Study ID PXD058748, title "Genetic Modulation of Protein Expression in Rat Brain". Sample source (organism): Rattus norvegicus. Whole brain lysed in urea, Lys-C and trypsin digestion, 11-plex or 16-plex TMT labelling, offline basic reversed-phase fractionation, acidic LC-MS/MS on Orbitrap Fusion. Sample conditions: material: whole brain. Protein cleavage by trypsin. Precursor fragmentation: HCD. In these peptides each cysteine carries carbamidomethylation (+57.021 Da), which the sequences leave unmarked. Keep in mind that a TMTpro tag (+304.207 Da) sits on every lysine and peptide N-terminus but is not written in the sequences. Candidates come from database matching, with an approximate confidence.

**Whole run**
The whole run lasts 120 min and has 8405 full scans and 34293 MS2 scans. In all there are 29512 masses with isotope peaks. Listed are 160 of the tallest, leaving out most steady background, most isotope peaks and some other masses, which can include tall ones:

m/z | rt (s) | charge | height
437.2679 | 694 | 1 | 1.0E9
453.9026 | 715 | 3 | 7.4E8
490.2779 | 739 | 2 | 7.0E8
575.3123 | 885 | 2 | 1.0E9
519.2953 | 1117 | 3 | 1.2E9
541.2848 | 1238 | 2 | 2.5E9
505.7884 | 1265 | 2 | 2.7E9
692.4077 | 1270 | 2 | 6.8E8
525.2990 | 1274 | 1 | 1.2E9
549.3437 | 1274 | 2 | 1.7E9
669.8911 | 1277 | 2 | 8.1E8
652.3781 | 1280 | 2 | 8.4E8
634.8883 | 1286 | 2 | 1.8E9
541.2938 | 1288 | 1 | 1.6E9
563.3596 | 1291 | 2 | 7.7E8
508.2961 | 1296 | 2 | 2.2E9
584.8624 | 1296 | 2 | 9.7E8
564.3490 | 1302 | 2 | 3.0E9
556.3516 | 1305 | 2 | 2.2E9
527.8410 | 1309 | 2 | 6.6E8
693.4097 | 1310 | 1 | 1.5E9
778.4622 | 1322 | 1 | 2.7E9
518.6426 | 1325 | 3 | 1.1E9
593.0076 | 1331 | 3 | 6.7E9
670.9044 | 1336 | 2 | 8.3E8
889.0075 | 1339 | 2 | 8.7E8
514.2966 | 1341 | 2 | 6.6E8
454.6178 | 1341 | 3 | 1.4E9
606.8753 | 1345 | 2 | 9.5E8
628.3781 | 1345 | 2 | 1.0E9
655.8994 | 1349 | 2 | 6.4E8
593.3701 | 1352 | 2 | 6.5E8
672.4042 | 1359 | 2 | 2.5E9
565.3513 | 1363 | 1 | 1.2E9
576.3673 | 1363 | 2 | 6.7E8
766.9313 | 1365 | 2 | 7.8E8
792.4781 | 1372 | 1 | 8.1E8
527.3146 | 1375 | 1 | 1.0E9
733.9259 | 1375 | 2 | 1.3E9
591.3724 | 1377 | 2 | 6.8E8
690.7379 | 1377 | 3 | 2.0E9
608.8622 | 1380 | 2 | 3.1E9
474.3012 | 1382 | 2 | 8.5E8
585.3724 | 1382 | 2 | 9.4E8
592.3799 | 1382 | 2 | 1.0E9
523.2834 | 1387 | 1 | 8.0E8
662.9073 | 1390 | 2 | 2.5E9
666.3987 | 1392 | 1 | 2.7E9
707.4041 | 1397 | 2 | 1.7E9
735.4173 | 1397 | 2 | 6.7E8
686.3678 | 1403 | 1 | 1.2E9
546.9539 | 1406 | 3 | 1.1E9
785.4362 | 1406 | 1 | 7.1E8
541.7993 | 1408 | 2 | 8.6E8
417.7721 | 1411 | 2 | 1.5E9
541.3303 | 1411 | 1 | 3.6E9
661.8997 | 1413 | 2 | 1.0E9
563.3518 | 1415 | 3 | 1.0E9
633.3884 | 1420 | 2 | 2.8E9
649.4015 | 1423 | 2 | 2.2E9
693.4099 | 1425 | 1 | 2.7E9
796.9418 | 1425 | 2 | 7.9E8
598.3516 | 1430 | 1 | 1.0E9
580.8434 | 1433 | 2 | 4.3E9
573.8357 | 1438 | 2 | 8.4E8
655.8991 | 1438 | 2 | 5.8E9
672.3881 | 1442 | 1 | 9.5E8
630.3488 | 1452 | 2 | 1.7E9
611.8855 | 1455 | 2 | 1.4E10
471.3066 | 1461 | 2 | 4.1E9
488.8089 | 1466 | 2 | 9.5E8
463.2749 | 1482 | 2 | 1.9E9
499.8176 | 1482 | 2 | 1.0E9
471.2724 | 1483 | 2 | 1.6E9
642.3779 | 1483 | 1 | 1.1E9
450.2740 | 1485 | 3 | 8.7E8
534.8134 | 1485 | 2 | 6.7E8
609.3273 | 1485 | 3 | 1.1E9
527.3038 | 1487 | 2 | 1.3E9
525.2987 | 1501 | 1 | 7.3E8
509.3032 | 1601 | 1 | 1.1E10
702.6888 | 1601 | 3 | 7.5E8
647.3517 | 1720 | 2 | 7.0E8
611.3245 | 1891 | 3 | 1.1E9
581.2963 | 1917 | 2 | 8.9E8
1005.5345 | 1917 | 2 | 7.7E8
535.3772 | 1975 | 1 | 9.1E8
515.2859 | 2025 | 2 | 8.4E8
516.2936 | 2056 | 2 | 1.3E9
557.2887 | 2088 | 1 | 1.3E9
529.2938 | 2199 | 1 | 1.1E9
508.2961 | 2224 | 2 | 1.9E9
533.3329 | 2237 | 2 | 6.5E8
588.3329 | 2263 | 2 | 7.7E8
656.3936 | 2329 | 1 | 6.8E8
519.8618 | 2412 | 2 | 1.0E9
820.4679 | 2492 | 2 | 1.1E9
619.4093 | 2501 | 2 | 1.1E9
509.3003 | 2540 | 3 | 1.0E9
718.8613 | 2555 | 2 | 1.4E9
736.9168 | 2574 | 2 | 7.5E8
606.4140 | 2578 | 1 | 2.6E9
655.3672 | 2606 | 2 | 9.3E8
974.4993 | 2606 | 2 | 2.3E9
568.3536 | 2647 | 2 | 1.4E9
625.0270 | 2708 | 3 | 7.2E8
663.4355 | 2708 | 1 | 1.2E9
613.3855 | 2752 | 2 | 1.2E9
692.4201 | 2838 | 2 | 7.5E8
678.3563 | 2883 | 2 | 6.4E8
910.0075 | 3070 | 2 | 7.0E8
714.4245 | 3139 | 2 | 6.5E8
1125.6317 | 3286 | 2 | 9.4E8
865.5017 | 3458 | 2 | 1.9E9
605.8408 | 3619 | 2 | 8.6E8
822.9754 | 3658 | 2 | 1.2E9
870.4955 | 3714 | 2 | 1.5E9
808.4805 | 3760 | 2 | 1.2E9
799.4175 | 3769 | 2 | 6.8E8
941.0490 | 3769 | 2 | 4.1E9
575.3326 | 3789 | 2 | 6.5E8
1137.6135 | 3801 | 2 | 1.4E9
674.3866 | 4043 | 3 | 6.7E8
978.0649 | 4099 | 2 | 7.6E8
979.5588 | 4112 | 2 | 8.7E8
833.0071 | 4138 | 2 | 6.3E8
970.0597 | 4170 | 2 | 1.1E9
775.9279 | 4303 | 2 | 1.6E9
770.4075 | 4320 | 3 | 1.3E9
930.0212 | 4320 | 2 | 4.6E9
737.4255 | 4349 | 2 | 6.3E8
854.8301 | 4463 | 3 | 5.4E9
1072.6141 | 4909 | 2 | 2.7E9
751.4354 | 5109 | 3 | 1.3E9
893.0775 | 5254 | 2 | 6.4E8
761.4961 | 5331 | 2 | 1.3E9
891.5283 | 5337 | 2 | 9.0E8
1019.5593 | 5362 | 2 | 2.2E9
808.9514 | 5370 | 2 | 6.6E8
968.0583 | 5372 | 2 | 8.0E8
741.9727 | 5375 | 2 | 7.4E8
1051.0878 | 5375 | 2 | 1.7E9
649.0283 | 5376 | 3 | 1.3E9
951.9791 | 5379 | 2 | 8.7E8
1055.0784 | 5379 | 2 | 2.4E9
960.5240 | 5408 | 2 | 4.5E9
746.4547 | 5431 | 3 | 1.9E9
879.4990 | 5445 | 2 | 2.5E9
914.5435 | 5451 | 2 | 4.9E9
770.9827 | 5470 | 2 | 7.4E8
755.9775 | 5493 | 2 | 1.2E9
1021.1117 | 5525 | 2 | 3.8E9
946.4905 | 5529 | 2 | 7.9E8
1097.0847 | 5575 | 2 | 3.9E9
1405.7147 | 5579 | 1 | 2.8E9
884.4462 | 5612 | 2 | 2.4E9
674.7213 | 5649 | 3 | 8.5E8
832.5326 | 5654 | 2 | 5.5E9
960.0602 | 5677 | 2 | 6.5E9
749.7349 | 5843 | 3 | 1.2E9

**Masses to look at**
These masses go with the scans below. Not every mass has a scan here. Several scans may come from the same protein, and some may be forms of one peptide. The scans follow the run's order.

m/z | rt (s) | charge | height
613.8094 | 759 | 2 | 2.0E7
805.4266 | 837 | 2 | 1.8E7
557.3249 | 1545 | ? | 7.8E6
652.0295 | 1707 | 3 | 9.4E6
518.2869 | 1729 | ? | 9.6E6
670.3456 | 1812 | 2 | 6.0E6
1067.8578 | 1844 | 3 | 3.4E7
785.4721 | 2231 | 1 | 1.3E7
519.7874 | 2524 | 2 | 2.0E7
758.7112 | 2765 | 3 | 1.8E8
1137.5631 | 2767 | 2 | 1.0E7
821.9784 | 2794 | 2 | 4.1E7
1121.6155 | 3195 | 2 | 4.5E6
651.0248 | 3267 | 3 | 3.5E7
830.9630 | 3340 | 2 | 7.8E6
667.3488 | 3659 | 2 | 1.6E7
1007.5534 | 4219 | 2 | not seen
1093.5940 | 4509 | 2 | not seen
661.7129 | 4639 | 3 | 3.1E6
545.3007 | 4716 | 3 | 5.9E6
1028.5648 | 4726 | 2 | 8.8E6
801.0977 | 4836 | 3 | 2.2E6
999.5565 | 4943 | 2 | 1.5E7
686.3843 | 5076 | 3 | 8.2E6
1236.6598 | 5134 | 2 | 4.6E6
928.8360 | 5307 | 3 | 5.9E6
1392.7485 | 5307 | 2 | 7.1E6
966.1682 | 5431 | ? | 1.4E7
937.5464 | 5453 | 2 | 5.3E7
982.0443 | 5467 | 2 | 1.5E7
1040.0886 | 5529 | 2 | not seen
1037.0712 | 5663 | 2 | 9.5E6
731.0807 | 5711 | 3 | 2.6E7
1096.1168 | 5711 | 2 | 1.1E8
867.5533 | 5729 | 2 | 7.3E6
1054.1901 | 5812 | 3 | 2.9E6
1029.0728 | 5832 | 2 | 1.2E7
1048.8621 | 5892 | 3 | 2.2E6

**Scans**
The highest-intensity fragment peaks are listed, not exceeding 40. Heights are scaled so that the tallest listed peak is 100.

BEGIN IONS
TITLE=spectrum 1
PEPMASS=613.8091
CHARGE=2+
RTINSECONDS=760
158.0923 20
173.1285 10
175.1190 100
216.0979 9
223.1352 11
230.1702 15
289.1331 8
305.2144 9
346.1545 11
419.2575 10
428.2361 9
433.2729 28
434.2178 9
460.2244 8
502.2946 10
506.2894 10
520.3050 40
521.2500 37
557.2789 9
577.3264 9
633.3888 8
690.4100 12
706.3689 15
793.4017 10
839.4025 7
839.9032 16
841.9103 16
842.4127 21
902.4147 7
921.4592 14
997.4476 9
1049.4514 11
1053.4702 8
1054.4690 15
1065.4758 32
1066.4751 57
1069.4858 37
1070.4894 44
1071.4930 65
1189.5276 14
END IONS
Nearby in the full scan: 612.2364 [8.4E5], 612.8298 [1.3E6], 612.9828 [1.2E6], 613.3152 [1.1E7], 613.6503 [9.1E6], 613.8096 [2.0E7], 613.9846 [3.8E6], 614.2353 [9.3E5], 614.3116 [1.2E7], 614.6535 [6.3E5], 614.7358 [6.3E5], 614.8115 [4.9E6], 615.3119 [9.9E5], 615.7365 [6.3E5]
Candidate: NSAESAGMR
Confidence: 99%
From: Xaa-Pro aminopeptidase 1 (Xpnpep1, O54975)
Ions assigned:
mz,ion
175.1190,y1
434.2178,y4
521.2500,y5
419.2575,b1
506.2894,b2
577.3264,b3
706.3689,b4
793.4017,b5
921.4592,b7
158.0923,y1-NH3
289.1331,y2-NH3
346.1545,y3-NH3
216.0979,internal SAG
305.2144,tag ion

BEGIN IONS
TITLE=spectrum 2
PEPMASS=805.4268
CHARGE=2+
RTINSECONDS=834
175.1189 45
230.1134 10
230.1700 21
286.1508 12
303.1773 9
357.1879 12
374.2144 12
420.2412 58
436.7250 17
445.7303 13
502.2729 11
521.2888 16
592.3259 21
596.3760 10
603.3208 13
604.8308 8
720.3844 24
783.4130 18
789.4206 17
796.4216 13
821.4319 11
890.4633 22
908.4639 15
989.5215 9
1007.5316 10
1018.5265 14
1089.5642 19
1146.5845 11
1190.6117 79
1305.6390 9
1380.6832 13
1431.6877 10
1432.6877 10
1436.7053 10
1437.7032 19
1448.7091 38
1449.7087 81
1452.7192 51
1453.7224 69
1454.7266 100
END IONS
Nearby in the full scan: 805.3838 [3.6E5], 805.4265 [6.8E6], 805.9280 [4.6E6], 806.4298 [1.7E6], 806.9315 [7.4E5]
Candidate: DTAQTSVTQAQR
Confidence: 99%
From: Nuclear mitotic apparatus protein 1 (Numa1, F1LW91)
Ions assigned:
mz,ion
175.1189,y1
303.1773,y2
374.2144,y3
502.2729,y4
603.3208,y5
789.4206,y7
890.4633,y8
1018.5265,y9
1089.5642,y10
1190.6117,y11
420.2412,b1
521.2888,b2
592.3259,b3
720.3844,b4
821.4319,b5
908.4639,b6
1007.5316,b7
286.1508,y2-NH3
357.1879,y3-NH3
989.5215,b7-H2O
796.4216,precursor-H2O++
230.1134,internal QT

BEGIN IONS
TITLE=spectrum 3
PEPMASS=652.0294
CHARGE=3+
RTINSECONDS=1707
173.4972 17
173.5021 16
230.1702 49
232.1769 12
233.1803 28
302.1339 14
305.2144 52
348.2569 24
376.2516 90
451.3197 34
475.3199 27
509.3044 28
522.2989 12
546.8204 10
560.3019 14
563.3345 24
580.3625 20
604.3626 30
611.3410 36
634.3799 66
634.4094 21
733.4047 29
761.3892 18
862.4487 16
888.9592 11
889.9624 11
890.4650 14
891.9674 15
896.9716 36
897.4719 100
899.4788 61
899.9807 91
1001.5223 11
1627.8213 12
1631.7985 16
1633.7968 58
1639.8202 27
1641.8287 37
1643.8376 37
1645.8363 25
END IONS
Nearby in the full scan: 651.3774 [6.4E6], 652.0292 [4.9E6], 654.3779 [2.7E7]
Candidate: AVEEERENLEK
Confidence: 99%
From: Coiled-coil domain-containing protein 91 (Ccdc91, Q6AY97)
Ions assigned:
mz,ion
451.3197,y1
580.3625,y2
546.8204,y6++
611.3410,y7++
376.2516,b1
475.3199,b2
604.3626,b3
733.4047,b4
862.4487,b5
563.3345,y2-NH3
1001.5223,b6-NH3
348.2569,a1
305.2144,tag ion

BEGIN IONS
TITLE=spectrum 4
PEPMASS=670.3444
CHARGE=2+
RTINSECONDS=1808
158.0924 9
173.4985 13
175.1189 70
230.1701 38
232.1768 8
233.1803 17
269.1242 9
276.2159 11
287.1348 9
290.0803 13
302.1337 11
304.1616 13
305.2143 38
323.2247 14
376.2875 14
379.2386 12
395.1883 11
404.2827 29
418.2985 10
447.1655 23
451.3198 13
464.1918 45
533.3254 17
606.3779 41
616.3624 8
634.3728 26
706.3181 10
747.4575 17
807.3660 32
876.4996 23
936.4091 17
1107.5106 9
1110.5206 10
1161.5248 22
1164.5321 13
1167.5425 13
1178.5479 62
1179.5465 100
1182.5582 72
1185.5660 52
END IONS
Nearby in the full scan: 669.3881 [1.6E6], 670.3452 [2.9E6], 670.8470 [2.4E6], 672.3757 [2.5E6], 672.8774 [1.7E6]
Candidate: VETLECER
Confidence: 99%
From: Nuclear mitotic apparatus protein 1 (Numa1, F1LW91)
Ions assigned:
mz,ion
175.1189,y1
304.1616,y2
464.1918,y3
706.3181,y5
807.3660,y6
936.4091,y7
404.2827,b1
533.3254,b2
634.3728,b3
747.4575,b4
876.4996,b5
158.0924,y1-NH3
287.1348,y2-NH3
447.1655,y3-NH3
616.3624,b3-H2O
376.2875,a1
606.3779,a3
290.0803,internal EC
305.2143,tag ion

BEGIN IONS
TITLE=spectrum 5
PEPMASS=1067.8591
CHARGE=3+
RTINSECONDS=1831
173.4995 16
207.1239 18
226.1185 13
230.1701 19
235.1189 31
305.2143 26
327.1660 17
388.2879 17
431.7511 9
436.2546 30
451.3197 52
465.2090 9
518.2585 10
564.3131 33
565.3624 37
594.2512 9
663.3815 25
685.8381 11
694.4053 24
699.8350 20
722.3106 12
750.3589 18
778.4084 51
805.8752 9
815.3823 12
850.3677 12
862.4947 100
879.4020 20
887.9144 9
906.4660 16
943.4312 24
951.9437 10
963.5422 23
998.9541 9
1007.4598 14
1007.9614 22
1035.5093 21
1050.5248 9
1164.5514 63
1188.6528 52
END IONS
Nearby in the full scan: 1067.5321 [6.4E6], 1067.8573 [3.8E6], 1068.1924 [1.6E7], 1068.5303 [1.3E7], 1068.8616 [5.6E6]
Candidate: MQVDQEEPHTEEQQPQTPAENK
Confidence: 99%
From: Heat shock 70 kDa protein 4 (Hspa4, O88600)
Ions assigned:
mz,ion
451.3197,y1
565.3624,y2
694.4053,y3
862.4947,y5
431.7511,y5++
963.5422,y6
1188.6528,y8
436.2546,b1
564.3131,b2
663.3815,b3
778.4084,b4
906.4660,b5
1035.5093,b6
1164.5514,b7
699.8350,b9++
750.3589,b10++
879.4020,b12++
943.4312,b13++
1007.4598,b14++
805.8752,b11-H2O++
998.9541,b14-NH3++
207.1239,internal PH-CO
226.1185,internal QP
235.1189,internal PH
327.1660,internal PQT
465.2090,internal EPHT
594.2512,internal PHTEE
722.3106,internal PHTEEQ
305.2143,tag ion
1007.9614,b14++ isotope

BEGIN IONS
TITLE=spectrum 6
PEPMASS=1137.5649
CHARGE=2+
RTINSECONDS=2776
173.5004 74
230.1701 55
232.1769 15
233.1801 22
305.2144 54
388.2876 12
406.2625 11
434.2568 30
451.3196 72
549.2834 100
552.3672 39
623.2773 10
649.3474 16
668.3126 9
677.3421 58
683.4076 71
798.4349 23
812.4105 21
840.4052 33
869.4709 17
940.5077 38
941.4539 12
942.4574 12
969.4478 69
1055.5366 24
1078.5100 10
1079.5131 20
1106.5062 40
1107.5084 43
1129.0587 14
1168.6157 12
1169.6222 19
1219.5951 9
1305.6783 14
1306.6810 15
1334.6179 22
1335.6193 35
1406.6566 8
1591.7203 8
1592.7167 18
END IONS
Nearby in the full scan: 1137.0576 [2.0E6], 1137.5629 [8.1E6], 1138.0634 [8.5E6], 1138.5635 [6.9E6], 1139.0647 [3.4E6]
Candidate: EDQYEHLDAADMTK
Confidence: 99%
From: Heat shock 70 kDa protein 4 (Hspa4, O88600)
Ions assigned:
mz,ion
451.3196,y1
552.3672,y2
683.4076,y3
798.4349,y4
869.4709,y5
940.5077,y6
1055.5366,y7
1168.6157,y8
1305.6783,y9
434.2568,b1
549.2834,b2
677.3421,b3
840.4052,b4
969.4478,b5
1106.5062,b6
1219.5951,b7
1334.6179,b8
1591.7203,b11
406.2625,a1
649.3474,a3
812.4105,a4
941.4539,a5
1078.5100,a6
1129.0587,precursor-NH3++
305.2144,tag ion
942.4574,a5 isotope
1107.5084,b6 isotope
1306.6810,y9 isotope
1335.6193,b8 isotope

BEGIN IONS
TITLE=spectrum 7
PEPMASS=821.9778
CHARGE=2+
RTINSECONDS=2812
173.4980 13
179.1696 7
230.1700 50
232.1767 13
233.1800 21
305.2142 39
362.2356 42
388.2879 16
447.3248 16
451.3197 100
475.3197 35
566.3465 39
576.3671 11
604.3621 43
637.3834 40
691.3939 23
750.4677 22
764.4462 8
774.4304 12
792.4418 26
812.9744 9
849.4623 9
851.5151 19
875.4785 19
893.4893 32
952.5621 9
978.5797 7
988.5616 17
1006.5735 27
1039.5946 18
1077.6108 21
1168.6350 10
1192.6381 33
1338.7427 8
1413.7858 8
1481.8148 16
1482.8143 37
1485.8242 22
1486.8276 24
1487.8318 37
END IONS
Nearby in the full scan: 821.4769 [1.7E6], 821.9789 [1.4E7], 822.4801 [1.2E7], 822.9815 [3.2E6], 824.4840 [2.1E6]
Candidate: GLESTTLADK
Confidence: 99%
From: Cysteine and glycine-rich protein 1 (Csrp1, P47875)
Ions assigned:
mz,ion
451.3197,y1
566.3465,y2
637.3834,y3
750.4677,y4
851.5151,y5
952.5621,y6
1039.5946,y7
1168.6350,y8
362.2356,b1
475.3197,b2
604.3621,b3
691.3939,b4
792.4418,b5
893.4893,b6
1006.5735,b7
1077.6108,b8
1192.6381,b9
774.4304,b5-H2O
875.4785,b6-H2O
988.5616,b7-H2O
447.3248,a2
576.3671,a3
764.4462,a5
978.5797,a7
812.9744,precursor-H2O++
305.2142,tag ion

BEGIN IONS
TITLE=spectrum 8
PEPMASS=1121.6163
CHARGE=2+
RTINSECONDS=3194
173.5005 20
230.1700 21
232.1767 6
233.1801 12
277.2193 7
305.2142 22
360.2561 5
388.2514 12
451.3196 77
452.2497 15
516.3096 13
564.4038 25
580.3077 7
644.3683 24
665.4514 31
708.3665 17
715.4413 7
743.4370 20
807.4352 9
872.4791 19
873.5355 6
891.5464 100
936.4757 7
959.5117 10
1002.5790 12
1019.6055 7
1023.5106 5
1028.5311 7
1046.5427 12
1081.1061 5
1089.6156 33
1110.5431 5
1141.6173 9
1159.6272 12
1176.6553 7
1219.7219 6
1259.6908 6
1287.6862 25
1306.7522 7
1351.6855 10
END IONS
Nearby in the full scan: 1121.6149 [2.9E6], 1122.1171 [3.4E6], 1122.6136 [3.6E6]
Candidate: M[+15.9949]QQVESSLQPETLK
Confidence: 99%
From: Serine protease inhibitor A3K (Serpina3k, P05545) (or a close relative)
Ions assigned:
mz,ion
451.3196,y1
564.4038,y2
665.4514,y3
891.5464,y5
1019.6055,y6
1219.7219,y8
1306.7522,y9
452.2497,b1
580.3077,b2
708.3665,b3
807.4352,b4
936.4757,b5
1023.5106,b6
1110.5431,b7
1351.6855,b9
873.5355,y5-H2O
1002.5790,y6-NH3
516.3096,b2-CH4SO
644.3683,b3-CH4SO
743.4370,b4-CH4SO
872.4791,b5-CH4SO
959.5117,b6-CH4SO
1046.5427,b7-CH4SO
1159.6272,b8-CH4SO
1287.6862,b9-CH4SO
1089.6156,precursor-CH4SO++
305.2142,tag ion

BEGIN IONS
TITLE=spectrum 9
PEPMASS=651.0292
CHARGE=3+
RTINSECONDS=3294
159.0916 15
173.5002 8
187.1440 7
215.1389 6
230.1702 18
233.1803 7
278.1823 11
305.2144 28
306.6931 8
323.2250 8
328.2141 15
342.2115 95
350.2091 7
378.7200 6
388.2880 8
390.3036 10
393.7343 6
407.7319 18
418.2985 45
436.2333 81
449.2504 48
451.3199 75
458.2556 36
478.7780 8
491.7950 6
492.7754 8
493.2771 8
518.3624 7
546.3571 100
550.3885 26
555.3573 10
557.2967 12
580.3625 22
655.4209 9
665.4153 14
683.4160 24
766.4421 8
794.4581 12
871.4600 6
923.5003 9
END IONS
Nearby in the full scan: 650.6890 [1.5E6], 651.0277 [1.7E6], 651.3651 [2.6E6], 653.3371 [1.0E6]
Candidate: LQHMTLEEDVK
Confidence: 99%
From: N-acylneuraminate-9-phosphatase (Nanp, Q5M969)
Ions assigned:
mz,ion
451.3199,y1
550.3885,y2
665.4153,y3
794.4581,y4
923.5003,y5
418.2985,b1
546.3571,b2
683.4160,b3
342.2115,b3++
407.7319,b4++
458.2556,b5++
449.2504,b5-H2O++
390.3036,a1
518.3624,a2
655.4209,a3
187.1440,internal TL-CO
215.1389,internal TL
305.2144,tag ion

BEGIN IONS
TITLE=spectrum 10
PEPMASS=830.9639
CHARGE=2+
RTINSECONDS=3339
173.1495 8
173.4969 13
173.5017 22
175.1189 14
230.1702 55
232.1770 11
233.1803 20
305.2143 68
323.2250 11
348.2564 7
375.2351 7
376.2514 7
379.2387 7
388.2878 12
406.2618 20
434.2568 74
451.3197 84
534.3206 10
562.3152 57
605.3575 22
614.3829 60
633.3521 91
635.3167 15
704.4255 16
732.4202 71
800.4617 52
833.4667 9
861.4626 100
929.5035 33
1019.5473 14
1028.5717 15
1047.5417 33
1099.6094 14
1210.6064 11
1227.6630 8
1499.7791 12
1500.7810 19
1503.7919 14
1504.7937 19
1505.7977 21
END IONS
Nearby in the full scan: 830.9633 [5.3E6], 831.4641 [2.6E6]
Candidate: EQAVEWYK
Confidence: 99%
From: Spastin (Spast, B2RYN7)
Ions assigned:
mz,ion
451.3197,y1
614.3829,y2
800.4617,y3
929.5035,y4
1028.5717,y5
1099.6094,y6
1227.6630,y7
434.2568,b1
562.3152,b2
633.3521,b3
732.4202,b4
861.4626,b5
1047.5417,b6
1210.6064,b7
406.2618,a1
534.3206,a2
605.3575,a3
704.4255,a4
833.4667,a5
1019.5473,a6
305.2143,tag ion

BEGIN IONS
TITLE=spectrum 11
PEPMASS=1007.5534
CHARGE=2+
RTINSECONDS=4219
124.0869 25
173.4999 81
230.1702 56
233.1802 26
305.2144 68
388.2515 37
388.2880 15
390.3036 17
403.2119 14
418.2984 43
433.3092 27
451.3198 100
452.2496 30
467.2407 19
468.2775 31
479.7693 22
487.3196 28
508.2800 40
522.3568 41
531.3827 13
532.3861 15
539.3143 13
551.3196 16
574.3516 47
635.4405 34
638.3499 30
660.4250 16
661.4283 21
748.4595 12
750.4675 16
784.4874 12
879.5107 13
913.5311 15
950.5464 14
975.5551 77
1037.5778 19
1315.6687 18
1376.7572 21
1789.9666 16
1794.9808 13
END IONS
Candidate: M[+15.9949]VSPIESAEDLAK
Confidence: 99%
From: Glutamate receptor 1 (Gria1, P19490) (or a close relative)
Ions assigned:
mz,ion
451.3198,y1
522.3568,y2
635.4405,y3
750.4675,y4
879.5107,y5
950.5464,y6
1037.5778,y7
1376.7572,y10
452.2496,b1
551.3196,b2
638.3499,b3
433.3092,y1-H2O
487.3196,b2-CH4SO
574.3516,b3-CH4SO
784.4874,b5-CH4SO
913.5311,b6-CH4SO
1315.6687,b10-CH4SO
975.5551,precursor-CH4SO++
305.2144,tag ion

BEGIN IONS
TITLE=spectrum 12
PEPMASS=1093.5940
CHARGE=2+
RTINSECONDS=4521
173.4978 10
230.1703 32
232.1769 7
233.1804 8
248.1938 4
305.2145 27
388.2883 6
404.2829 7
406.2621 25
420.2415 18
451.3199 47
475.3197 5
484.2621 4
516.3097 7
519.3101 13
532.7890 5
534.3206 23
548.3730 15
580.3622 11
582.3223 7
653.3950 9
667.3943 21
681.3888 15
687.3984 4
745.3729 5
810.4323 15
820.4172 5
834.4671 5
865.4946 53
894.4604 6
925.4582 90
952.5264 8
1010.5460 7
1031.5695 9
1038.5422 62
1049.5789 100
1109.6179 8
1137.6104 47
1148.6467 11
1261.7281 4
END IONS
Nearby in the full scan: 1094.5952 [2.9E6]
Candidate: TQFEDLVPSPTSEK
Confidence: 99%
From: Dystrobrevin, alpha (Dtna, A0A8I6AQU5)
Ions assigned:
mz,ion
451.3199,y1
580.3622,y2
667.3943,y3
865.4946,y5
952.5264,y6
1049.5789,y7
1148.6467,y8
1261.7281,y9
406.2621,b1
534.3206,b2
681.3888,b3
810.4323,b4
925.4582,b5
1038.5422,b6
1137.6104,b7
1031.5695,y7-H2O
516.3097,b2-H2O
653.3950,a3
1010.5460,a6
1109.6179,a7
305.2145,tag ion

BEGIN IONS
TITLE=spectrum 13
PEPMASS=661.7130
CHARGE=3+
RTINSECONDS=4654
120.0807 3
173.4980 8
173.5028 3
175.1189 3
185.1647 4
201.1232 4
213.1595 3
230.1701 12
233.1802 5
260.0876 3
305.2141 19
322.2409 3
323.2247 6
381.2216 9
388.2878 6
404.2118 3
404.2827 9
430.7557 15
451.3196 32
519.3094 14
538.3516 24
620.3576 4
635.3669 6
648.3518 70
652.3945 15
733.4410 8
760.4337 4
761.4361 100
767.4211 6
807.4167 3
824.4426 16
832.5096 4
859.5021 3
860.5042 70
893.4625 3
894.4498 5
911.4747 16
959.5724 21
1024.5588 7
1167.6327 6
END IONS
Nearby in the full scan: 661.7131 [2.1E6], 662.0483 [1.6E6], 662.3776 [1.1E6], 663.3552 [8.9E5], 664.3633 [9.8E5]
Candidate: VDEIVVLSGDNSK
Confidence: 99%
From: Flotillin-2 (Flot2, Q9Z2S9)
Ions assigned:
mz,ion
451.3196,y1
538.3516,y2
652.3945,y3
767.4211,y4
824.4426,y5
911.4747,y6
1024.5588,y7
404.2827,b1
519.3094,b2
648.3518,b3
761.4361,b4
860.5042,b5
959.5724,b6
635.3669,y3-NH3
807.4167,y5-NH3
404.2118,y5-NH3++
893.4625,y6-H2O
894.4498,y6-NH3
620.3576,a3
733.4410,a4
832.5096,a5
185.1647,internal IV-CO
201.1232,internal LS
213.1595,internal IV
260.0876,internal SGD
305.2141,tag ion

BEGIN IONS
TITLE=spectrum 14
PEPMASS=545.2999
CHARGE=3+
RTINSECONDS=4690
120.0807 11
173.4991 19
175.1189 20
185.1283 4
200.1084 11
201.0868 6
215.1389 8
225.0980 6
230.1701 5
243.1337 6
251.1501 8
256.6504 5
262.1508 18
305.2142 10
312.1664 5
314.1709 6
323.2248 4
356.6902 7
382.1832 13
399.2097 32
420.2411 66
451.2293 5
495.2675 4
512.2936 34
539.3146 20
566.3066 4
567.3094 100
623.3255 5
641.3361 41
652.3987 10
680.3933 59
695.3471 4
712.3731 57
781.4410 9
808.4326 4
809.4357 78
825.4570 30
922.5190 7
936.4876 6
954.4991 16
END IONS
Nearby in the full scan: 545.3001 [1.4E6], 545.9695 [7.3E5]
Candidate: DFLELAEIHSR
Confidence: 99%
From: Oxysterol-binding protein (Osbp2, D3ZHG4)
Ions assigned:
mz,ion
175.1189,y1
262.1508,y2
399.2097,y3
200.1084,y3++
512.2936,y4
256.6504,y4++
641.3361,y5
712.3731,y6
356.6902,y6++
825.4570,y7
954.4991,y8
420.2411,b1
567.3094,b2
680.3933,b3
809.4357,b4
922.5190,b5
382.1832,y3-NH3
495.2675,y4-NH3
623.3255,y5-H2O
312.1664,y5-H2O++
695.3471,y6-NH3
808.4326,y7-NH3
936.4876,y8-H2O
539.3146,a2
652.3987,a3
781.4410,a4
185.1283,internal LA
201.0868,internal AE
215.1389,internal LE-CO
225.0980,internal HS
243.1337,internal LE
251.1501,internal IH
314.1709,internal ELA
451.2293,internal AEIH
120.0807,imm. F
305.2142,tag ion

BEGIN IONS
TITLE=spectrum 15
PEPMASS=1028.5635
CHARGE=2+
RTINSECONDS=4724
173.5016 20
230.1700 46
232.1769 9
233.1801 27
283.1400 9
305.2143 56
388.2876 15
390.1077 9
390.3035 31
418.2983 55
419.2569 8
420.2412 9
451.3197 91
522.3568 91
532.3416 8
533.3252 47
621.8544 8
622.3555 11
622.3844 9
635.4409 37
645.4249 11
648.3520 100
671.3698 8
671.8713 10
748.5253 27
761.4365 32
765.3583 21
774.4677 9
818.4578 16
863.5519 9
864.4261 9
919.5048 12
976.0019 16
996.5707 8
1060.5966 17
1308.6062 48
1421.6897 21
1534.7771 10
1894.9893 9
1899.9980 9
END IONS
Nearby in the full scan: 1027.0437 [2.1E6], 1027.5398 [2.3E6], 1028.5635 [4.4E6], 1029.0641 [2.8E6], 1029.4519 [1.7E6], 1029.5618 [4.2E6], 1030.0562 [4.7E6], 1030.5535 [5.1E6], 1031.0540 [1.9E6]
Candidate: LDDLGTCNDLIAK
Confidence: 99%
From: Oxysterol-binding protein (Osbp2, D3ZHG4)
Ions assigned:
mz,ion
451.3197,y1
522.3568,y2
635.4409,y3
748.5253,y4
863.5519,y5
418.2983,b1
533.3252,b2
648.3520,b3
761.4365,b4
818.4578,b5
919.5048,b6
1308.6062,b9
1421.6897,b10
1534.7771,b11
390.3035,a1
390.1077,internal CND
305.2143,tag ion

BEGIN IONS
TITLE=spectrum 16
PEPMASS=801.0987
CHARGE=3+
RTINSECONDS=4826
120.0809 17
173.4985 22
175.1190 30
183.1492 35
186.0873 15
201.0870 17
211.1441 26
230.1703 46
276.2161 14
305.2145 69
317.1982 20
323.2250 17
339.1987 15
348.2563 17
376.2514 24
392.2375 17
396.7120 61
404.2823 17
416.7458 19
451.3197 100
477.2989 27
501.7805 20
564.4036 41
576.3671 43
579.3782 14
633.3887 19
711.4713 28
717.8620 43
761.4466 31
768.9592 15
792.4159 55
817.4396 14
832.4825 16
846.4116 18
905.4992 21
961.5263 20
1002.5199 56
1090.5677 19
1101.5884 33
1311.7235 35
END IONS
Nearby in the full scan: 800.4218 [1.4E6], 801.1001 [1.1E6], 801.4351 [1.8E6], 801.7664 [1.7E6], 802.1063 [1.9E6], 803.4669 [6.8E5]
Candidate: ATVGQAEEPIVGQAEETVLR
Confidence: 99%
From: A-kinase anchor protein 5 (Akap5, P24587)
Ions assigned:
mz,ion
175.1190,y1
817.4396,y7
1002.5199,y9
1101.5884,y10
1311.7235,y12
376.2514,b1
477.2989,b2
576.3671,b3
633.3887,b4
761.4466,b5
832.4825,b6
961.5263,b7
1090.5677,b8
348.2563,a1
305.2145,tag ion

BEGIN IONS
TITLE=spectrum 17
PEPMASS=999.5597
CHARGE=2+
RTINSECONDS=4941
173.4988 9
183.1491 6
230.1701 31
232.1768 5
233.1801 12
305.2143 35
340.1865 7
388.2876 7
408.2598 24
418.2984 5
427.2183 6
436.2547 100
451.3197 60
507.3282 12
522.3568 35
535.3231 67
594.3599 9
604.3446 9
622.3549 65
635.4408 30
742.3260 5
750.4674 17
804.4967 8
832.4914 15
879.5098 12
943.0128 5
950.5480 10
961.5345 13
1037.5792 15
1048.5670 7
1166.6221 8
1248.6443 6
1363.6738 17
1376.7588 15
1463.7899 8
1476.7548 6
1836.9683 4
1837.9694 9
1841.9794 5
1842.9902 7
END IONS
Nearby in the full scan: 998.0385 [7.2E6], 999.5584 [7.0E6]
Relative to scan 11, the neutral mass is about 15.99 Da lighter. Recurring here: that scan's y1, y2, y3, y4, y5, y6, y7 and y10. Moved by the same mass: scan 11's b1 to 436.2547, b2 to 535.3231, b3 to 622.3549.
Candidate: MVSPIESAEDLAK
Confidence: 99%
From: Glutamate receptor 1 (Gria1, P19490) (or a close relative)
Ions assigned:
mz,ion
451.3197,y1
522.3568,y2
635.4408,y3
750.4674,y4
879.5098,y5
950.5480,y6
1037.5792,y7
1166.6221,y8
1376.7588,y10
1463.7899,y11
436.2547,b1
535.3231,b2
622.3549,b3
832.4914,b5
961.5345,b6
1048.5670,b7
1248.6443,b9
1363.6738,b10
1476.7548,b11
604.3446,b3-H2O
408.2598,a1
507.3282,a2
594.3599,a3
804.4967,a5
340.1865,internal PIE
427.2183,internal SPIE
305.2143,tag ion

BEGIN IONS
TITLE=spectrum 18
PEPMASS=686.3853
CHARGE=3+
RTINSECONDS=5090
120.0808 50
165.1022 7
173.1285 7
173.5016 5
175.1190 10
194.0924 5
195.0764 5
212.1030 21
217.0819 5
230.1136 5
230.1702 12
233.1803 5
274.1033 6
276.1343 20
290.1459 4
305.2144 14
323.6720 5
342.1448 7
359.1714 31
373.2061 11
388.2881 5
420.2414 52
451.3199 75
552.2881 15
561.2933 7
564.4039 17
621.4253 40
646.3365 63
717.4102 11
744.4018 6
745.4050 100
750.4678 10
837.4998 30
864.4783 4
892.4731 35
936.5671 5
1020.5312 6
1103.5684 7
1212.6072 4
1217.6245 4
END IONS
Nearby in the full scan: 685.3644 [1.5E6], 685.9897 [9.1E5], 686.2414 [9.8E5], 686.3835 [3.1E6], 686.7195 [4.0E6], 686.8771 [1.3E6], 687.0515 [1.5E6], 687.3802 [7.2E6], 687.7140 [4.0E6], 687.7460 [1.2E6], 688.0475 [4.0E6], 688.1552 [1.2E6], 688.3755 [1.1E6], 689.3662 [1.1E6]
Candidate: DPEVFQTVSEGLK
Confidence: 99%
From: EH domain-containing protein 3 (Ehd3, Q8R491)
Ions assigned:
mz,ion
451.3199,y1
564.4039,y2
621.4253,y3
750.4678,y4
837.4998,y5
936.5671,y6
420.2414,b1
646.3365,b3
745.4050,b4
892.4731,b5
1020.5312,b6
1103.5684,b7-H2O
717.4102,a4
864.4783,a5
212.1030,internal QT-H2O
217.0819,internal SE
230.1136,internal QT
274.1033,internal SEG
276.1343,internal FQ
120.0808,imm. F
305.2144,tag ion

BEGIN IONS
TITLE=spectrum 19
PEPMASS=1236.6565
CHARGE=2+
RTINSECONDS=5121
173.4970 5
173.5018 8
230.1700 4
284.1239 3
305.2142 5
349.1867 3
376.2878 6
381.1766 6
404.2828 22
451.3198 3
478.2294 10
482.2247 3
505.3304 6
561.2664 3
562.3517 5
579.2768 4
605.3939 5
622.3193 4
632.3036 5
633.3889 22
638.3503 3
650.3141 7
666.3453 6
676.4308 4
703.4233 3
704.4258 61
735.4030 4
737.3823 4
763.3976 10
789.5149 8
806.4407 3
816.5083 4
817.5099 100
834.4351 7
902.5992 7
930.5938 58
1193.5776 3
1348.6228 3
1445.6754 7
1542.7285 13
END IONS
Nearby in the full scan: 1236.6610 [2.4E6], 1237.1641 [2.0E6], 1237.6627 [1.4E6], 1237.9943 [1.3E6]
Candidate: VTGAALIPPPGETALASSGQTTE
Confidence: 90%
From: NADH dehydrogenase [ubiquinone] 1 alpha subcomplex assembly factor 3 (Ndufaf3, O08776)
Ions assigned:
mz,ion
1348.6228,y14
1445.6754,y15
1542.7285,y16
404.2828,b1
505.3304,b2
562.3517,b3
633.3889,b4
704.4258,b5
817.5099,b6
930.5938,b7
376.2878,a1
605.3939,a4
676.4308,a5
789.5149,a6
902.5992,a7
284.1239,internal PGE
349.1867,internal PPPG
381.1766,internal PPGE
478.2294,internal PPPGE
482.2247,internal PPGET
579.2768,internal PPPGET
305.2142,tag ion

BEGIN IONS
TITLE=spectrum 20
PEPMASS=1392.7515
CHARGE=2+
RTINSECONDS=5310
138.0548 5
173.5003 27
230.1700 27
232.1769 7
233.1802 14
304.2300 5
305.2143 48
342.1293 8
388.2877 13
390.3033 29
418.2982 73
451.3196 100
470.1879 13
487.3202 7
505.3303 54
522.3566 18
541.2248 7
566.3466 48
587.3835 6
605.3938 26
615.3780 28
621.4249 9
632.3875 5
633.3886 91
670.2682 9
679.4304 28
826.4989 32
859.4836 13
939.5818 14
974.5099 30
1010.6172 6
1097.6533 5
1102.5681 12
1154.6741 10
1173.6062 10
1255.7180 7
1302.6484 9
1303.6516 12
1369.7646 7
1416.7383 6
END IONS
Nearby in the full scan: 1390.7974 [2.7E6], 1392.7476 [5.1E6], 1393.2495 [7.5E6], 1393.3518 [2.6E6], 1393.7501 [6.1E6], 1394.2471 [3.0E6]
Candidate: LSQPEDQAEINTGSALFIDK
Confidence: 99%
From: Serine protease inhibitor A3K (Serpina3k, P05545)
Ions assigned:
mz,ion
451.3196,y1
566.3466,y2
679.4304,y3
826.4989,y4
939.5818,y5
1010.6172,y6
1097.6533,y7
1154.6741,y8
1255.7180,y9
1369.7646,y10
418.2982,b1
505.3303,b2
633.3886,b3
859.4836,b5
974.5099,b6
1102.5681,b7
1173.6062,b8
1302.6484,b9
487.3202,b2-H2O
615.3780,b3-H2O
390.3033,a1
605.3938,a3
342.1293,internal PED
470.1879,internal QPED
541.2248,internal PEDQA
670.2682,internal PEDQAE
305.2143,tag ion
1303.6516,b9 isotope

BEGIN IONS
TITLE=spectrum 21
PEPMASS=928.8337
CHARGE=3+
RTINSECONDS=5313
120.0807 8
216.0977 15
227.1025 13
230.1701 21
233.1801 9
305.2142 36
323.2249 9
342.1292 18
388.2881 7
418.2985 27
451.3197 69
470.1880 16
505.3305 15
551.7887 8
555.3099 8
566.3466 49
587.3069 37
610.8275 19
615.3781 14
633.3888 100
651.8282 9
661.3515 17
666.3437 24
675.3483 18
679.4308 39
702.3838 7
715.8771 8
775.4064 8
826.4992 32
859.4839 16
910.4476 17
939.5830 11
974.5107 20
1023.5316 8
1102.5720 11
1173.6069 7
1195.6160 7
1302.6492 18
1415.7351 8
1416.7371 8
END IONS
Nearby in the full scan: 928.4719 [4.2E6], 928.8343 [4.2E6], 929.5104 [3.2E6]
The same neutral mass as scan 20, at another charge and at about the same time. Shared peaks include that scan's b7, b8, b9, y1, y2, y3, y4 and y5.
Candidate: LSQPEDQAEINTGSALFIDK
Confidence: 99%
From: Serine protease inhibitor A3K (Serpina3k, P05545)
Ions assigned:
mz,ion
451.3197,y1
566.3466,y2
679.4308,y3
826.4992,y4
939.5830,y5
418.2985,b1
505.3305,b2
633.3888,b3
859.4839,b5
974.5107,b6
1102.5720,b7
1173.6069,b8
1302.6492,b9
1415.7351,b10
615.3781,b3-H2O
216.0977,internal SQ
227.1025,internal PE
342.1292,internal PED
470.1880,internal QPED
120.0807,imm. F
305.2142,tag ion
1416.7371,b10 isotope

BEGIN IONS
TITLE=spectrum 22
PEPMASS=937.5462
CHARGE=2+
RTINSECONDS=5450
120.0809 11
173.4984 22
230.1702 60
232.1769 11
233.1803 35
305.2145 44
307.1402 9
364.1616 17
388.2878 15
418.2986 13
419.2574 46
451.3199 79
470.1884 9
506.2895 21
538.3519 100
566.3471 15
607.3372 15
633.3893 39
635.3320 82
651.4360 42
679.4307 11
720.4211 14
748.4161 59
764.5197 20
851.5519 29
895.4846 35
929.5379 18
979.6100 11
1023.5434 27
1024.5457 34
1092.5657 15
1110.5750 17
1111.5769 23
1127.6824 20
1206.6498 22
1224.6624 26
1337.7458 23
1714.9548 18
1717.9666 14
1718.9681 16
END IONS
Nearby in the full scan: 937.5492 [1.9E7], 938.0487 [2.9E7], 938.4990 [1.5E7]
Candidate: NSELFQSLISK
Confidence: 99%
From: Potassium channel tetramerization domain containing 8 (Kctd8, A0ABK0LAW4)
Ions assigned:
mz,ion
451.3199,y1
538.3519,y2
651.4360,y3
764.5197,y4
851.5519,y5
979.6100,y6
419.2574,b1
506.2895,b2
635.3320,b3
748.4161,b4
895.4846,b5
1023.5434,b6
1110.5750,b7
1092.5657,b7-H2O
607.3372,a3
720.4211,a4
120.0809,imm. F
305.2145,tag ion
1024.5457,b6 isotope
1111.5769,b7 isotope

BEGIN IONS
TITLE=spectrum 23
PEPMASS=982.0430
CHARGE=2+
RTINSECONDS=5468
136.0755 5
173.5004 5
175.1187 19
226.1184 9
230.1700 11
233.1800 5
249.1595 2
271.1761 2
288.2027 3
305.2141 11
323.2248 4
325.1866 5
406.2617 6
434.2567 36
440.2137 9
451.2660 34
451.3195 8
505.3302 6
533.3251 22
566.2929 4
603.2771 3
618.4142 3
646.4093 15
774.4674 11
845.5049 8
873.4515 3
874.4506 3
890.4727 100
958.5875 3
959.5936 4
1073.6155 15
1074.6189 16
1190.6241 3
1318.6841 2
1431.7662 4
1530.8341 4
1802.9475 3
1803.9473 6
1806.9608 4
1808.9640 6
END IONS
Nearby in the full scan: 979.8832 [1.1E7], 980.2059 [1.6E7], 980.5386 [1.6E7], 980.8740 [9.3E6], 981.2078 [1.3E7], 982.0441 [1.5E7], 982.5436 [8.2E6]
Candidate: EVLQALDPQVDYLR
Confidence: 99%
From: Microtubule-actin cross-linking factor 1 (Macf1, D3ZHV2)
Ions assigned:
mz,ion
175.1187,y1
288.2027,y2
451.2660,y3
566.2929,y4
890.4727,y7
434.2567,b1
533.3251,b2
646.4093,b3
774.4674,b4
845.5049,b5
958.5875,b6
1073.6155,b7
271.1761,y2-NH3
873.4515,y7-NH3
406.2617,a1
505.3302,a2
618.4142,a3
226.1184,internal PQ
325.1866,internal PQV
440.2137,internal DPQV
603.2771,internal PQVDY
136.0755,imm. Y
305.2141,tag ion
874.4506,y7-NH3 isotope
1074.6189,b7 isotope

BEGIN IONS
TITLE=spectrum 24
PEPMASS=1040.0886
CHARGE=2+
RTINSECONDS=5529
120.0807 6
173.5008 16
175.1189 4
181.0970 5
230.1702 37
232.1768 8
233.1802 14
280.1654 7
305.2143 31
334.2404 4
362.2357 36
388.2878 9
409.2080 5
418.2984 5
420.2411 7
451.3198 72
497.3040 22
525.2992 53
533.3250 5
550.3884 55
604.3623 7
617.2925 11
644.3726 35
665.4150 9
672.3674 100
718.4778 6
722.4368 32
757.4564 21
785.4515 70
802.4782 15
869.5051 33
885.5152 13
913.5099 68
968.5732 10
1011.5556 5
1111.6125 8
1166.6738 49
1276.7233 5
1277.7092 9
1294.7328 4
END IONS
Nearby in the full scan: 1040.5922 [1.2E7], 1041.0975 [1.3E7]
Candidate: GYFIQPTVFGDVK
Confidence: 99%
From: Aldehyde dehydrogenase, mitochondrial (Aldh2, P11884)
Ions assigned:
mz,ion
451.3198,y1
550.3884,y2
665.4150,y3
722.4368,y4
869.5051,y5
968.5732,y6
1166.6738,y8
1294.7328,y9
362.2357,b1
525.2992,b2
672.3674,b3
785.4515,b4
913.5099,b5
1111.6125,b7
1276.7233,y9-H2O
1277.7092,y9-NH3
334.2404,a1
497.3040,a2
644.3726,a3
757.4564,a4
885.5152,a5
617.2925,internal PTVFGD
120.0807,imm. F
305.2143,tag ion

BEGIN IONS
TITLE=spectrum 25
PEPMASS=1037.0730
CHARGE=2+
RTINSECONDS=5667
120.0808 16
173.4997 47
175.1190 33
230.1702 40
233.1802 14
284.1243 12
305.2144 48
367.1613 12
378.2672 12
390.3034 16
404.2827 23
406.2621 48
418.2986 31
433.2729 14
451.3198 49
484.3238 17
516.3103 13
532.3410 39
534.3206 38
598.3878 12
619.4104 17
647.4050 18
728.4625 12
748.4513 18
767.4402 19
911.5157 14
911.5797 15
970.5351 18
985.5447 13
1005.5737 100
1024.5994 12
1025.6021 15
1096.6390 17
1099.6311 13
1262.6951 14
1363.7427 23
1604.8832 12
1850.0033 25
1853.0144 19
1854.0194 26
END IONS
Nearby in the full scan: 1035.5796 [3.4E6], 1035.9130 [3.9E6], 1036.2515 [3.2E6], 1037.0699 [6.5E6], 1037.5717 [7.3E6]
Candidate: TQITYLAFPGEM[+15.9949]LLR
Confidence: 98%
From: Amino acid transporter (Slc1a4, A6JQ21)
Ions assigned:
mz,ion
175.1190,y1
406.2621,b1
534.3206,b2
647.4050,b3
748.4513,b4
911.5157,b5
1024.5994,b6
484.3238,y4-CH4SO
767.4402,y7-CH4SO
985.5447,y9-CH4SO
516.3103,b2-H2O
378.2672,a1
619.4104,a3
284.1243,internal PGE
120.0808,imm. F
305.2144,tag ion
1025.6021,b6 isotope

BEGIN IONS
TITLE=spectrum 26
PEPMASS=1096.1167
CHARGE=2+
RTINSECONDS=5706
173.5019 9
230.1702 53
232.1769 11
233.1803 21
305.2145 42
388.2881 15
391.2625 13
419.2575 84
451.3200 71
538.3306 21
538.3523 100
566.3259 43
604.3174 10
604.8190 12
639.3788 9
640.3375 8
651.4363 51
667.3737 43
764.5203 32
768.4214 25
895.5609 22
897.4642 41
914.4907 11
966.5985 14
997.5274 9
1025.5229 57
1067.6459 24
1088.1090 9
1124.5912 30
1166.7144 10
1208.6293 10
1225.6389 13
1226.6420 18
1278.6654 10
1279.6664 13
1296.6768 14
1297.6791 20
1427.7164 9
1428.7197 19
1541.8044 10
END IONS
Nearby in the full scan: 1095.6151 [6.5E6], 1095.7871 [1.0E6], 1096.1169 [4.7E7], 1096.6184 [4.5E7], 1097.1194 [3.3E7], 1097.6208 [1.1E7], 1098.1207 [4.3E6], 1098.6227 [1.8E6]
Candidate: NFTTEQVTAMLLSK
Confidence: 99%
From: Heat shock 70 kDa protein 4 (Hspa4, O88600)
Ions assigned:
mz,ion
451.3200,y1
538.3523,y2
651.4363,y3
764.5203,y4
895.5609,y5
966.5985,y6
1067.6459,y7
1166.7144,y8
419.2575,b1
566.3259,b2
667.3737,b3
768.4214,b4
897.4642,b5
1025.5229,b6
1124.5912,b7
1225.6389,b8
1296.6768,b9
1427.7164,b10
1278.6654,b9-H2O
391.2625,a1
538.3306,a2
639.3788,a3
997.5274,a6
305.2145,tag ion
1226.6420,b8 isotope
1279.6664,b9-H2O isotope
1297.6791,b9 isotope

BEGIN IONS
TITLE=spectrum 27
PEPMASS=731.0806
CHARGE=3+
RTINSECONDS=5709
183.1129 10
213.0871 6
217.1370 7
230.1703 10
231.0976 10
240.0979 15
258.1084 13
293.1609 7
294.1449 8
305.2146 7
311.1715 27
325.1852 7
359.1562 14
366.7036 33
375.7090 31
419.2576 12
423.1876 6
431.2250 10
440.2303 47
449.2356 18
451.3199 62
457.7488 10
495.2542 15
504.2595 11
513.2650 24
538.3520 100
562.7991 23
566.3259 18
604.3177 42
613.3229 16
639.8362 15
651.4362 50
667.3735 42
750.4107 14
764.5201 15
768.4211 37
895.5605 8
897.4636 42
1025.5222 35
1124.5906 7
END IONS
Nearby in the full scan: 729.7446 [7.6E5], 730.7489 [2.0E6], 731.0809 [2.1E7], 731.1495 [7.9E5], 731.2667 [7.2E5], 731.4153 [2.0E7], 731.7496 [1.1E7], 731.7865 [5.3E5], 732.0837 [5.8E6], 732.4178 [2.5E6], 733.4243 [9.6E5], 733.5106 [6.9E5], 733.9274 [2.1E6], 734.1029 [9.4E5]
The same neutral mass as scan 26, in a different charge state and at about the same time. Shared peaks include scan 26's b5, b6, b7, y1, y2, y3, y4 and y5.
Candidate: NFTTEQVTAMLLSK
Confidence: 99%
From: Heat shock 70 kDa protein 4 (Hspa4, O88600)
Ions assigned:
mz,ion
451.3199,y1
538.3520,y2
651.4362,y3
764.5201,y4
895.5605,y5
419.2576,b1
566.3259,b2
667.3735,b3
768.4211,b4
897.4636,b5
1025.5222,b6
1124.5906,b7
750.4107,b4-H2O
213.0871,internal TE-H2O
231.0976,internal TE
240.0979,internal EQ-H2O
258.1084,internal EQ
359.1562,internal TEQ
305.2146,tag ion

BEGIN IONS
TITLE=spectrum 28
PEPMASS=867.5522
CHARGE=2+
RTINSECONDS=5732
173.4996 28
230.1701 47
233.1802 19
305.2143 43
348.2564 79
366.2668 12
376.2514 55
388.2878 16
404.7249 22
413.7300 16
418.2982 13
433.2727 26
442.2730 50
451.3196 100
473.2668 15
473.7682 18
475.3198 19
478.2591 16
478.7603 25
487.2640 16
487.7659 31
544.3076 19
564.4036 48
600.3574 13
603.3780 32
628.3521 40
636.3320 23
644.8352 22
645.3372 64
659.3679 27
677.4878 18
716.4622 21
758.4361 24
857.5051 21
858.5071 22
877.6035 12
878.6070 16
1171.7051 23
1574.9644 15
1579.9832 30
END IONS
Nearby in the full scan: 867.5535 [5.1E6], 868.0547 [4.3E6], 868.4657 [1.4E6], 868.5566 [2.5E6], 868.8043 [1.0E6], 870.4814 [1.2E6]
Candidate: AGPEVVSLLLK
Confidence: 99%
From: Ankyrin repeat domain 34B (Ankrd34b, D3ZKP1)
Ions assigned:
mz,ion
451.3196,y1
564.4036,y2
677.4878,y3
877.6035,y5
376.2514,b1
433.2727,b2
659.3679,b4
758.4361,b5
857.5051,b6
348.2564,a1
305.2143,tag ion
858.5071,b6 isotope

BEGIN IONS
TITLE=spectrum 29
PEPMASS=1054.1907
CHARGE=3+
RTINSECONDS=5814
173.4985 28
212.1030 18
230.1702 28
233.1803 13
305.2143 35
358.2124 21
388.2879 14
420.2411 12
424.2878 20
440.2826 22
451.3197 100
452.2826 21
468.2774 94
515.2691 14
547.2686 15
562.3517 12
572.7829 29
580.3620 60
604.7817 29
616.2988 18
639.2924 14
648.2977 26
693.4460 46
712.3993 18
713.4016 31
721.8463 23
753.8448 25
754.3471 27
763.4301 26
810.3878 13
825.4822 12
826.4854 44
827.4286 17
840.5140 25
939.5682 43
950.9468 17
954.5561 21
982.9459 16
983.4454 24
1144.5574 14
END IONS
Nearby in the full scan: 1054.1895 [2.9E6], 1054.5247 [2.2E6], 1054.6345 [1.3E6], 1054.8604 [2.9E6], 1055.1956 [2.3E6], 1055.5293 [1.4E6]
Candidate: FM[+15.9949]LDHEDSPNLTEDLENFLEK
Confidence: 99%
From: Nuclear mitotic apparatus protein 1 (Numa1, F1LW91)
Ions assigned:
mz,ion
451.3197,y1
580.3620,y2
693.4460,y3
840.5140,y4
954.5561,y5
452.2826,b1
712.3993,b3
827.4286,b4
547.2686,b6++
604.7817,b7++
648.2977,b8++
753.8448,b10++
810.3878,b11++
982.9459,b14++
562.3517,y2-H2O
763.4301,b4-CH4SO
1144.5574,b7-CH4SO
639.2924,b8-H2O++
424.2878,a1
212.1030,internal PN
305.2143,tag ion
754.3471,b10++ isotope
983.4454,b14++ isotope

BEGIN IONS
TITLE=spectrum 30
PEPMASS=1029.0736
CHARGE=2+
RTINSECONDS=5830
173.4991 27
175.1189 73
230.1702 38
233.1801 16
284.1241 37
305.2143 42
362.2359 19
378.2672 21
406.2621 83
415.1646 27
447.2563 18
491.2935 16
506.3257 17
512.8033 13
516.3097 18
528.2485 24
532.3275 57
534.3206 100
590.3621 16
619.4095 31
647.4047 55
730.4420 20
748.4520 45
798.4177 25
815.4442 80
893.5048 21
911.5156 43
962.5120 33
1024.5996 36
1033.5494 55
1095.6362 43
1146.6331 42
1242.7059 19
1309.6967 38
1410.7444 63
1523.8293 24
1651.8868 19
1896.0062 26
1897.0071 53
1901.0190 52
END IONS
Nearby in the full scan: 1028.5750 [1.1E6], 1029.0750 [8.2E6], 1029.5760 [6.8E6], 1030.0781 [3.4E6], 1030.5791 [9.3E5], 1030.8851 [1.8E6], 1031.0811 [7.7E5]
Compared with scan 25, this peptide measures about 16.00 Da lighter. The peaks in common include scan 25's b1, b2, b3, b4, b5, b6 and y1.
Candidate: TQITYLAFPGEMLLR
Confidence: 99%
From: Amino acid transporter (Slc1a4, A6JQ21)
Ions assigned:
mz,ion
175.1189,y1
532.3275,y4
815.4442,y7
962.5120,y8
1033.5494,y9
1146.6331,y10
1309.6967,y11
1410.7444,y12
1523.8293,y13
1651.8868,y14
406.2621,b1
534.3206,b2
647.4047,b3
748.4520,b4
911.5156,b5
1024.5996,b6
1095.6362,b7
1242.7059,b8
798.4177,y7-NH3
516.3097,b2-H2O
730.4420,b4-H2O
893.5048,b5-H2O
378.2672,a1
506.3257,a2
619.4095,a3
284.1241,internal PGE
415.1646,internal PGEM
528.2485,internal PGEML
305.2143,tag ion

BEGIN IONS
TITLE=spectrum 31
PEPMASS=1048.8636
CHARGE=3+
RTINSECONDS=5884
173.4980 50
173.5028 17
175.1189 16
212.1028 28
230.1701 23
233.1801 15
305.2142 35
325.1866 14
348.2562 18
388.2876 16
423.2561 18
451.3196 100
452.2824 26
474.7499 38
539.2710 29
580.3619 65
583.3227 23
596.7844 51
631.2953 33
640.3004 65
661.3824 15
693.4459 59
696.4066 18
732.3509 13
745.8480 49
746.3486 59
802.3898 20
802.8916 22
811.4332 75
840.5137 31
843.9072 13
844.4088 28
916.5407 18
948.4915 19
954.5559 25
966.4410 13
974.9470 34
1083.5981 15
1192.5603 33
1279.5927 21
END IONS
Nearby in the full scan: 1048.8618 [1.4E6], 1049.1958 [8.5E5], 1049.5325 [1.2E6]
Relative to scan 29, this peptide measures about 15.98 Da lighter. Shared peaks include that scan's b1, y1, y2, y3, y4 and y5. Shifted by that mass, divided by the ion's charge: scan 29's b3 to 696.4066, b4 to 811.4332, b6++ to 539.2710, b7++ to 596.7844, b8++ to 640.3004.
Candidate: FMLDHEDSPNLTEDLENFLEK
Confidence: 99%
From: Nuclear mitotic apparatus protein 1 (Numa1, F1LW91)
Ions assigned:
mz,ion
451.3196,y1
580.3619,y2
693.4459,y3
840.5137,y4
954.5559,y5
1083.5981,y6
452.2824,b1
583.3227,b2
696.4066,b3
811.4332,b4
948.4915,b5
474.7499,b5++
539.2710,b6++
1192.5603,b7
596.7844,b7++
1279.5927,b8
640.3004,b8++
745.8480,b10++
802.3898,b11++
974.9470,b14++
631.2953,b8-H2O++
843.9072,b12-H2O++
966.4410,b14-NH3++
212.1028,internal PN
325.1866,internal PNL
305.2142,tag ion
746.3486,b10++ isotope
802.8916,b11++ isotope

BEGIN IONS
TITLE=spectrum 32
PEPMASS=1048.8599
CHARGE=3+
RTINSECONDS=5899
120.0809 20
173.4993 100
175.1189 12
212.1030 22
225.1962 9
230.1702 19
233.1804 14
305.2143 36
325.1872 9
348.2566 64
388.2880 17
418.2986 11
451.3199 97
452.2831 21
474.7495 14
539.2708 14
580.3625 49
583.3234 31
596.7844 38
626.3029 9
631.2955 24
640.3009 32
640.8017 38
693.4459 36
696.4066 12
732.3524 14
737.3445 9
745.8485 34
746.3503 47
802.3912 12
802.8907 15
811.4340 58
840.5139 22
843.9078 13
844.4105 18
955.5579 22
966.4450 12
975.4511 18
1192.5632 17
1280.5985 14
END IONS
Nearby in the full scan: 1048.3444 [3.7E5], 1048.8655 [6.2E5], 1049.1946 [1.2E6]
Same precursor as scan 31 and at about the same time. Shared peaks include that scan's b7++, b8++, b10++, b11++, y1, y2, y3 and y4.
Candidate: FMLDHEDSPNLTEDLENFLEK
Confidence: 99%
From: Nuclear mitotic apparatus protein 1 (Numa1, F1LW91)
Ions assigned:
mz,ion
451.3199,y1
580.3625,y2
693.4459,y3
840.5139,y4
452.2831,b1
583.3234,b2
696.4066,b3
811.4340,b4
474.7495,b5++
539.2708,b6++
1192.5632,b7
596.7844,b7++
640.3009,b8++
745.8485,b10++
802.3912,b11++
631.2955,b8-H2O++
843.9078,b12-H2O++
966.4450,b14-NH3++
212.1030,internal PN
325.1872,internal PNL
120.0809,imm. F
305.2143,tag ion
640.8017,b8++ isotope
746.3503,b10++ isotope
802.8907,b11++ isotope
844.4105,b12-H2O++ isotope

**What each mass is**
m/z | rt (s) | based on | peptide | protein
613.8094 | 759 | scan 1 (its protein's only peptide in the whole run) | NSAESAGMR | Xpnpep1 (rests on one peptide)
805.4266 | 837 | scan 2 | DTAQTSVTQAQR | Numa1
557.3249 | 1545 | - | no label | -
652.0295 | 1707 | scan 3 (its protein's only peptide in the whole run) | AVEEERENLEK | Ccdc91 (rests on one peptide)
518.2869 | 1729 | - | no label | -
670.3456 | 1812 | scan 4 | VETLECER | Numa1
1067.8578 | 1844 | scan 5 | MQVDQEEPHTEEQQPQTPAENK | Hspa4
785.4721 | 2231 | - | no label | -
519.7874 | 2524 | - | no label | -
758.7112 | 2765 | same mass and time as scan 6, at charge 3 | EDQYEHLDAADMTK | Hspa4
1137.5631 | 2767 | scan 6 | EDQYEHLDAADMTK | Hspa4
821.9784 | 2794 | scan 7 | GLESTTLADK | Csrp1
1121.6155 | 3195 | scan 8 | M[+15.9949]QQVESSLQPETLK | Serpina3k (or a close relative)
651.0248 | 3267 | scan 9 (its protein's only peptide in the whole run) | LQHMTLEEDVK | Nanp (rests on one peptide)
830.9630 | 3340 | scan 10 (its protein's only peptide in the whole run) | EQAVEWYK | Spast (rests on one peptide)
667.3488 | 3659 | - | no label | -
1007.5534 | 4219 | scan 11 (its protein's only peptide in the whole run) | M[+15.9949]VSPIESAEDLAK | Gria1 (or a close relative) (rests on one peptide)
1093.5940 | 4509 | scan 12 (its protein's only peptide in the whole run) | TQFEDLVPSPTSEK | Dtna (rests on one peptide)
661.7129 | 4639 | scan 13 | VDEIVVLSGDNSK | Flot2
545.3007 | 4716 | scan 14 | DFLELAEIHSR | Osbp2
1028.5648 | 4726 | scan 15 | LDDLGTCNDLIAK | Osbp2
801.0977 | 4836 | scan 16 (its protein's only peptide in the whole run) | ATVGQAEEPIVGQAEETVLR | Akap5 (rests on one peptide)
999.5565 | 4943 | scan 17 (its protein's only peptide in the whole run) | MVSPIESAEDLAK | Gria1 (or a close relative) (rests on one peptide)
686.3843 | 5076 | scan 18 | DPEVFQTVSEGLK | Ehd3
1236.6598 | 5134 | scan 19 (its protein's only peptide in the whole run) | VTGAALIPPPGETALASSGQTTE | Ndufaf3 (rests on one peptide)
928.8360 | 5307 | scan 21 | LSQPEDQAEINTGSALFIDK | Serpina3k
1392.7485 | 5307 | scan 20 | LSQPEDQAEINTGSALFIDK | Serpina3k
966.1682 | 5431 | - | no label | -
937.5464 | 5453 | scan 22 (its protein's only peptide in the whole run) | NSELFQSLISK | Kctd8 (rests on one peptide)
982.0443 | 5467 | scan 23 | EVLQALDPQVDYLR | Macf1
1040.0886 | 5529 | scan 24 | GYFIQPTVFGDVK | Aldh2
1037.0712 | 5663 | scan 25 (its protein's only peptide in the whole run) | TQITYLAFPGEM[+15.9949]LLR | Slc1a4 (rests on one peptide)
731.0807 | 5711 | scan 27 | NFTTEQVTAMLLSK | Hspa4
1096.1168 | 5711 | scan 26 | NFTTEQVTAMLLSK | Hspa4
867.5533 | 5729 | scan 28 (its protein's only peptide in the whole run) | AGPEVVSLLLK | Ankrd34b (rests on one peptide)
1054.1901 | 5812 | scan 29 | FM[+15.9949]LDHEDSPNLTEDLENFLEK | Numa1
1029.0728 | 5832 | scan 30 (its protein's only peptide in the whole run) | TQITYLAFPGEMLLR | Slc1a4 (rests on one peptide)
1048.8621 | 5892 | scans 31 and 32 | FMLDHEDSPNLTEDLENFLEK | Numa1

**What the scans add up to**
- Scans 2, 4, 29, 31 and 32: 3 peptides of Nuclear mitotic apparatus protein 1 (Numa1, F1LW91). These scans cover residues 133-153, 434-441 and 626-637 of its 2106 residues.
- Scans 5, 6, 26 and 27: 3 peptides of Heat shock 70 kDa protein 4 (Hspa4, O88600). These scans cover residues 111-124, 522-543 and 720-733 of its 840 residues.
- Scans 8, 20 and 21: 2 peptides of Serine protease inhibitor A3K (Serpina3k, P05545). These scans cover residues 122-141 and 280-293 of its 416 residues. 1 of the peptides could also come from a close relative.
- Scans 14 and 15: 2 peptides of Oxysterol-binding protein (Osbp2, D3ZHG4). These scans cover residues 299-311 and 359-369 of its 947 residues.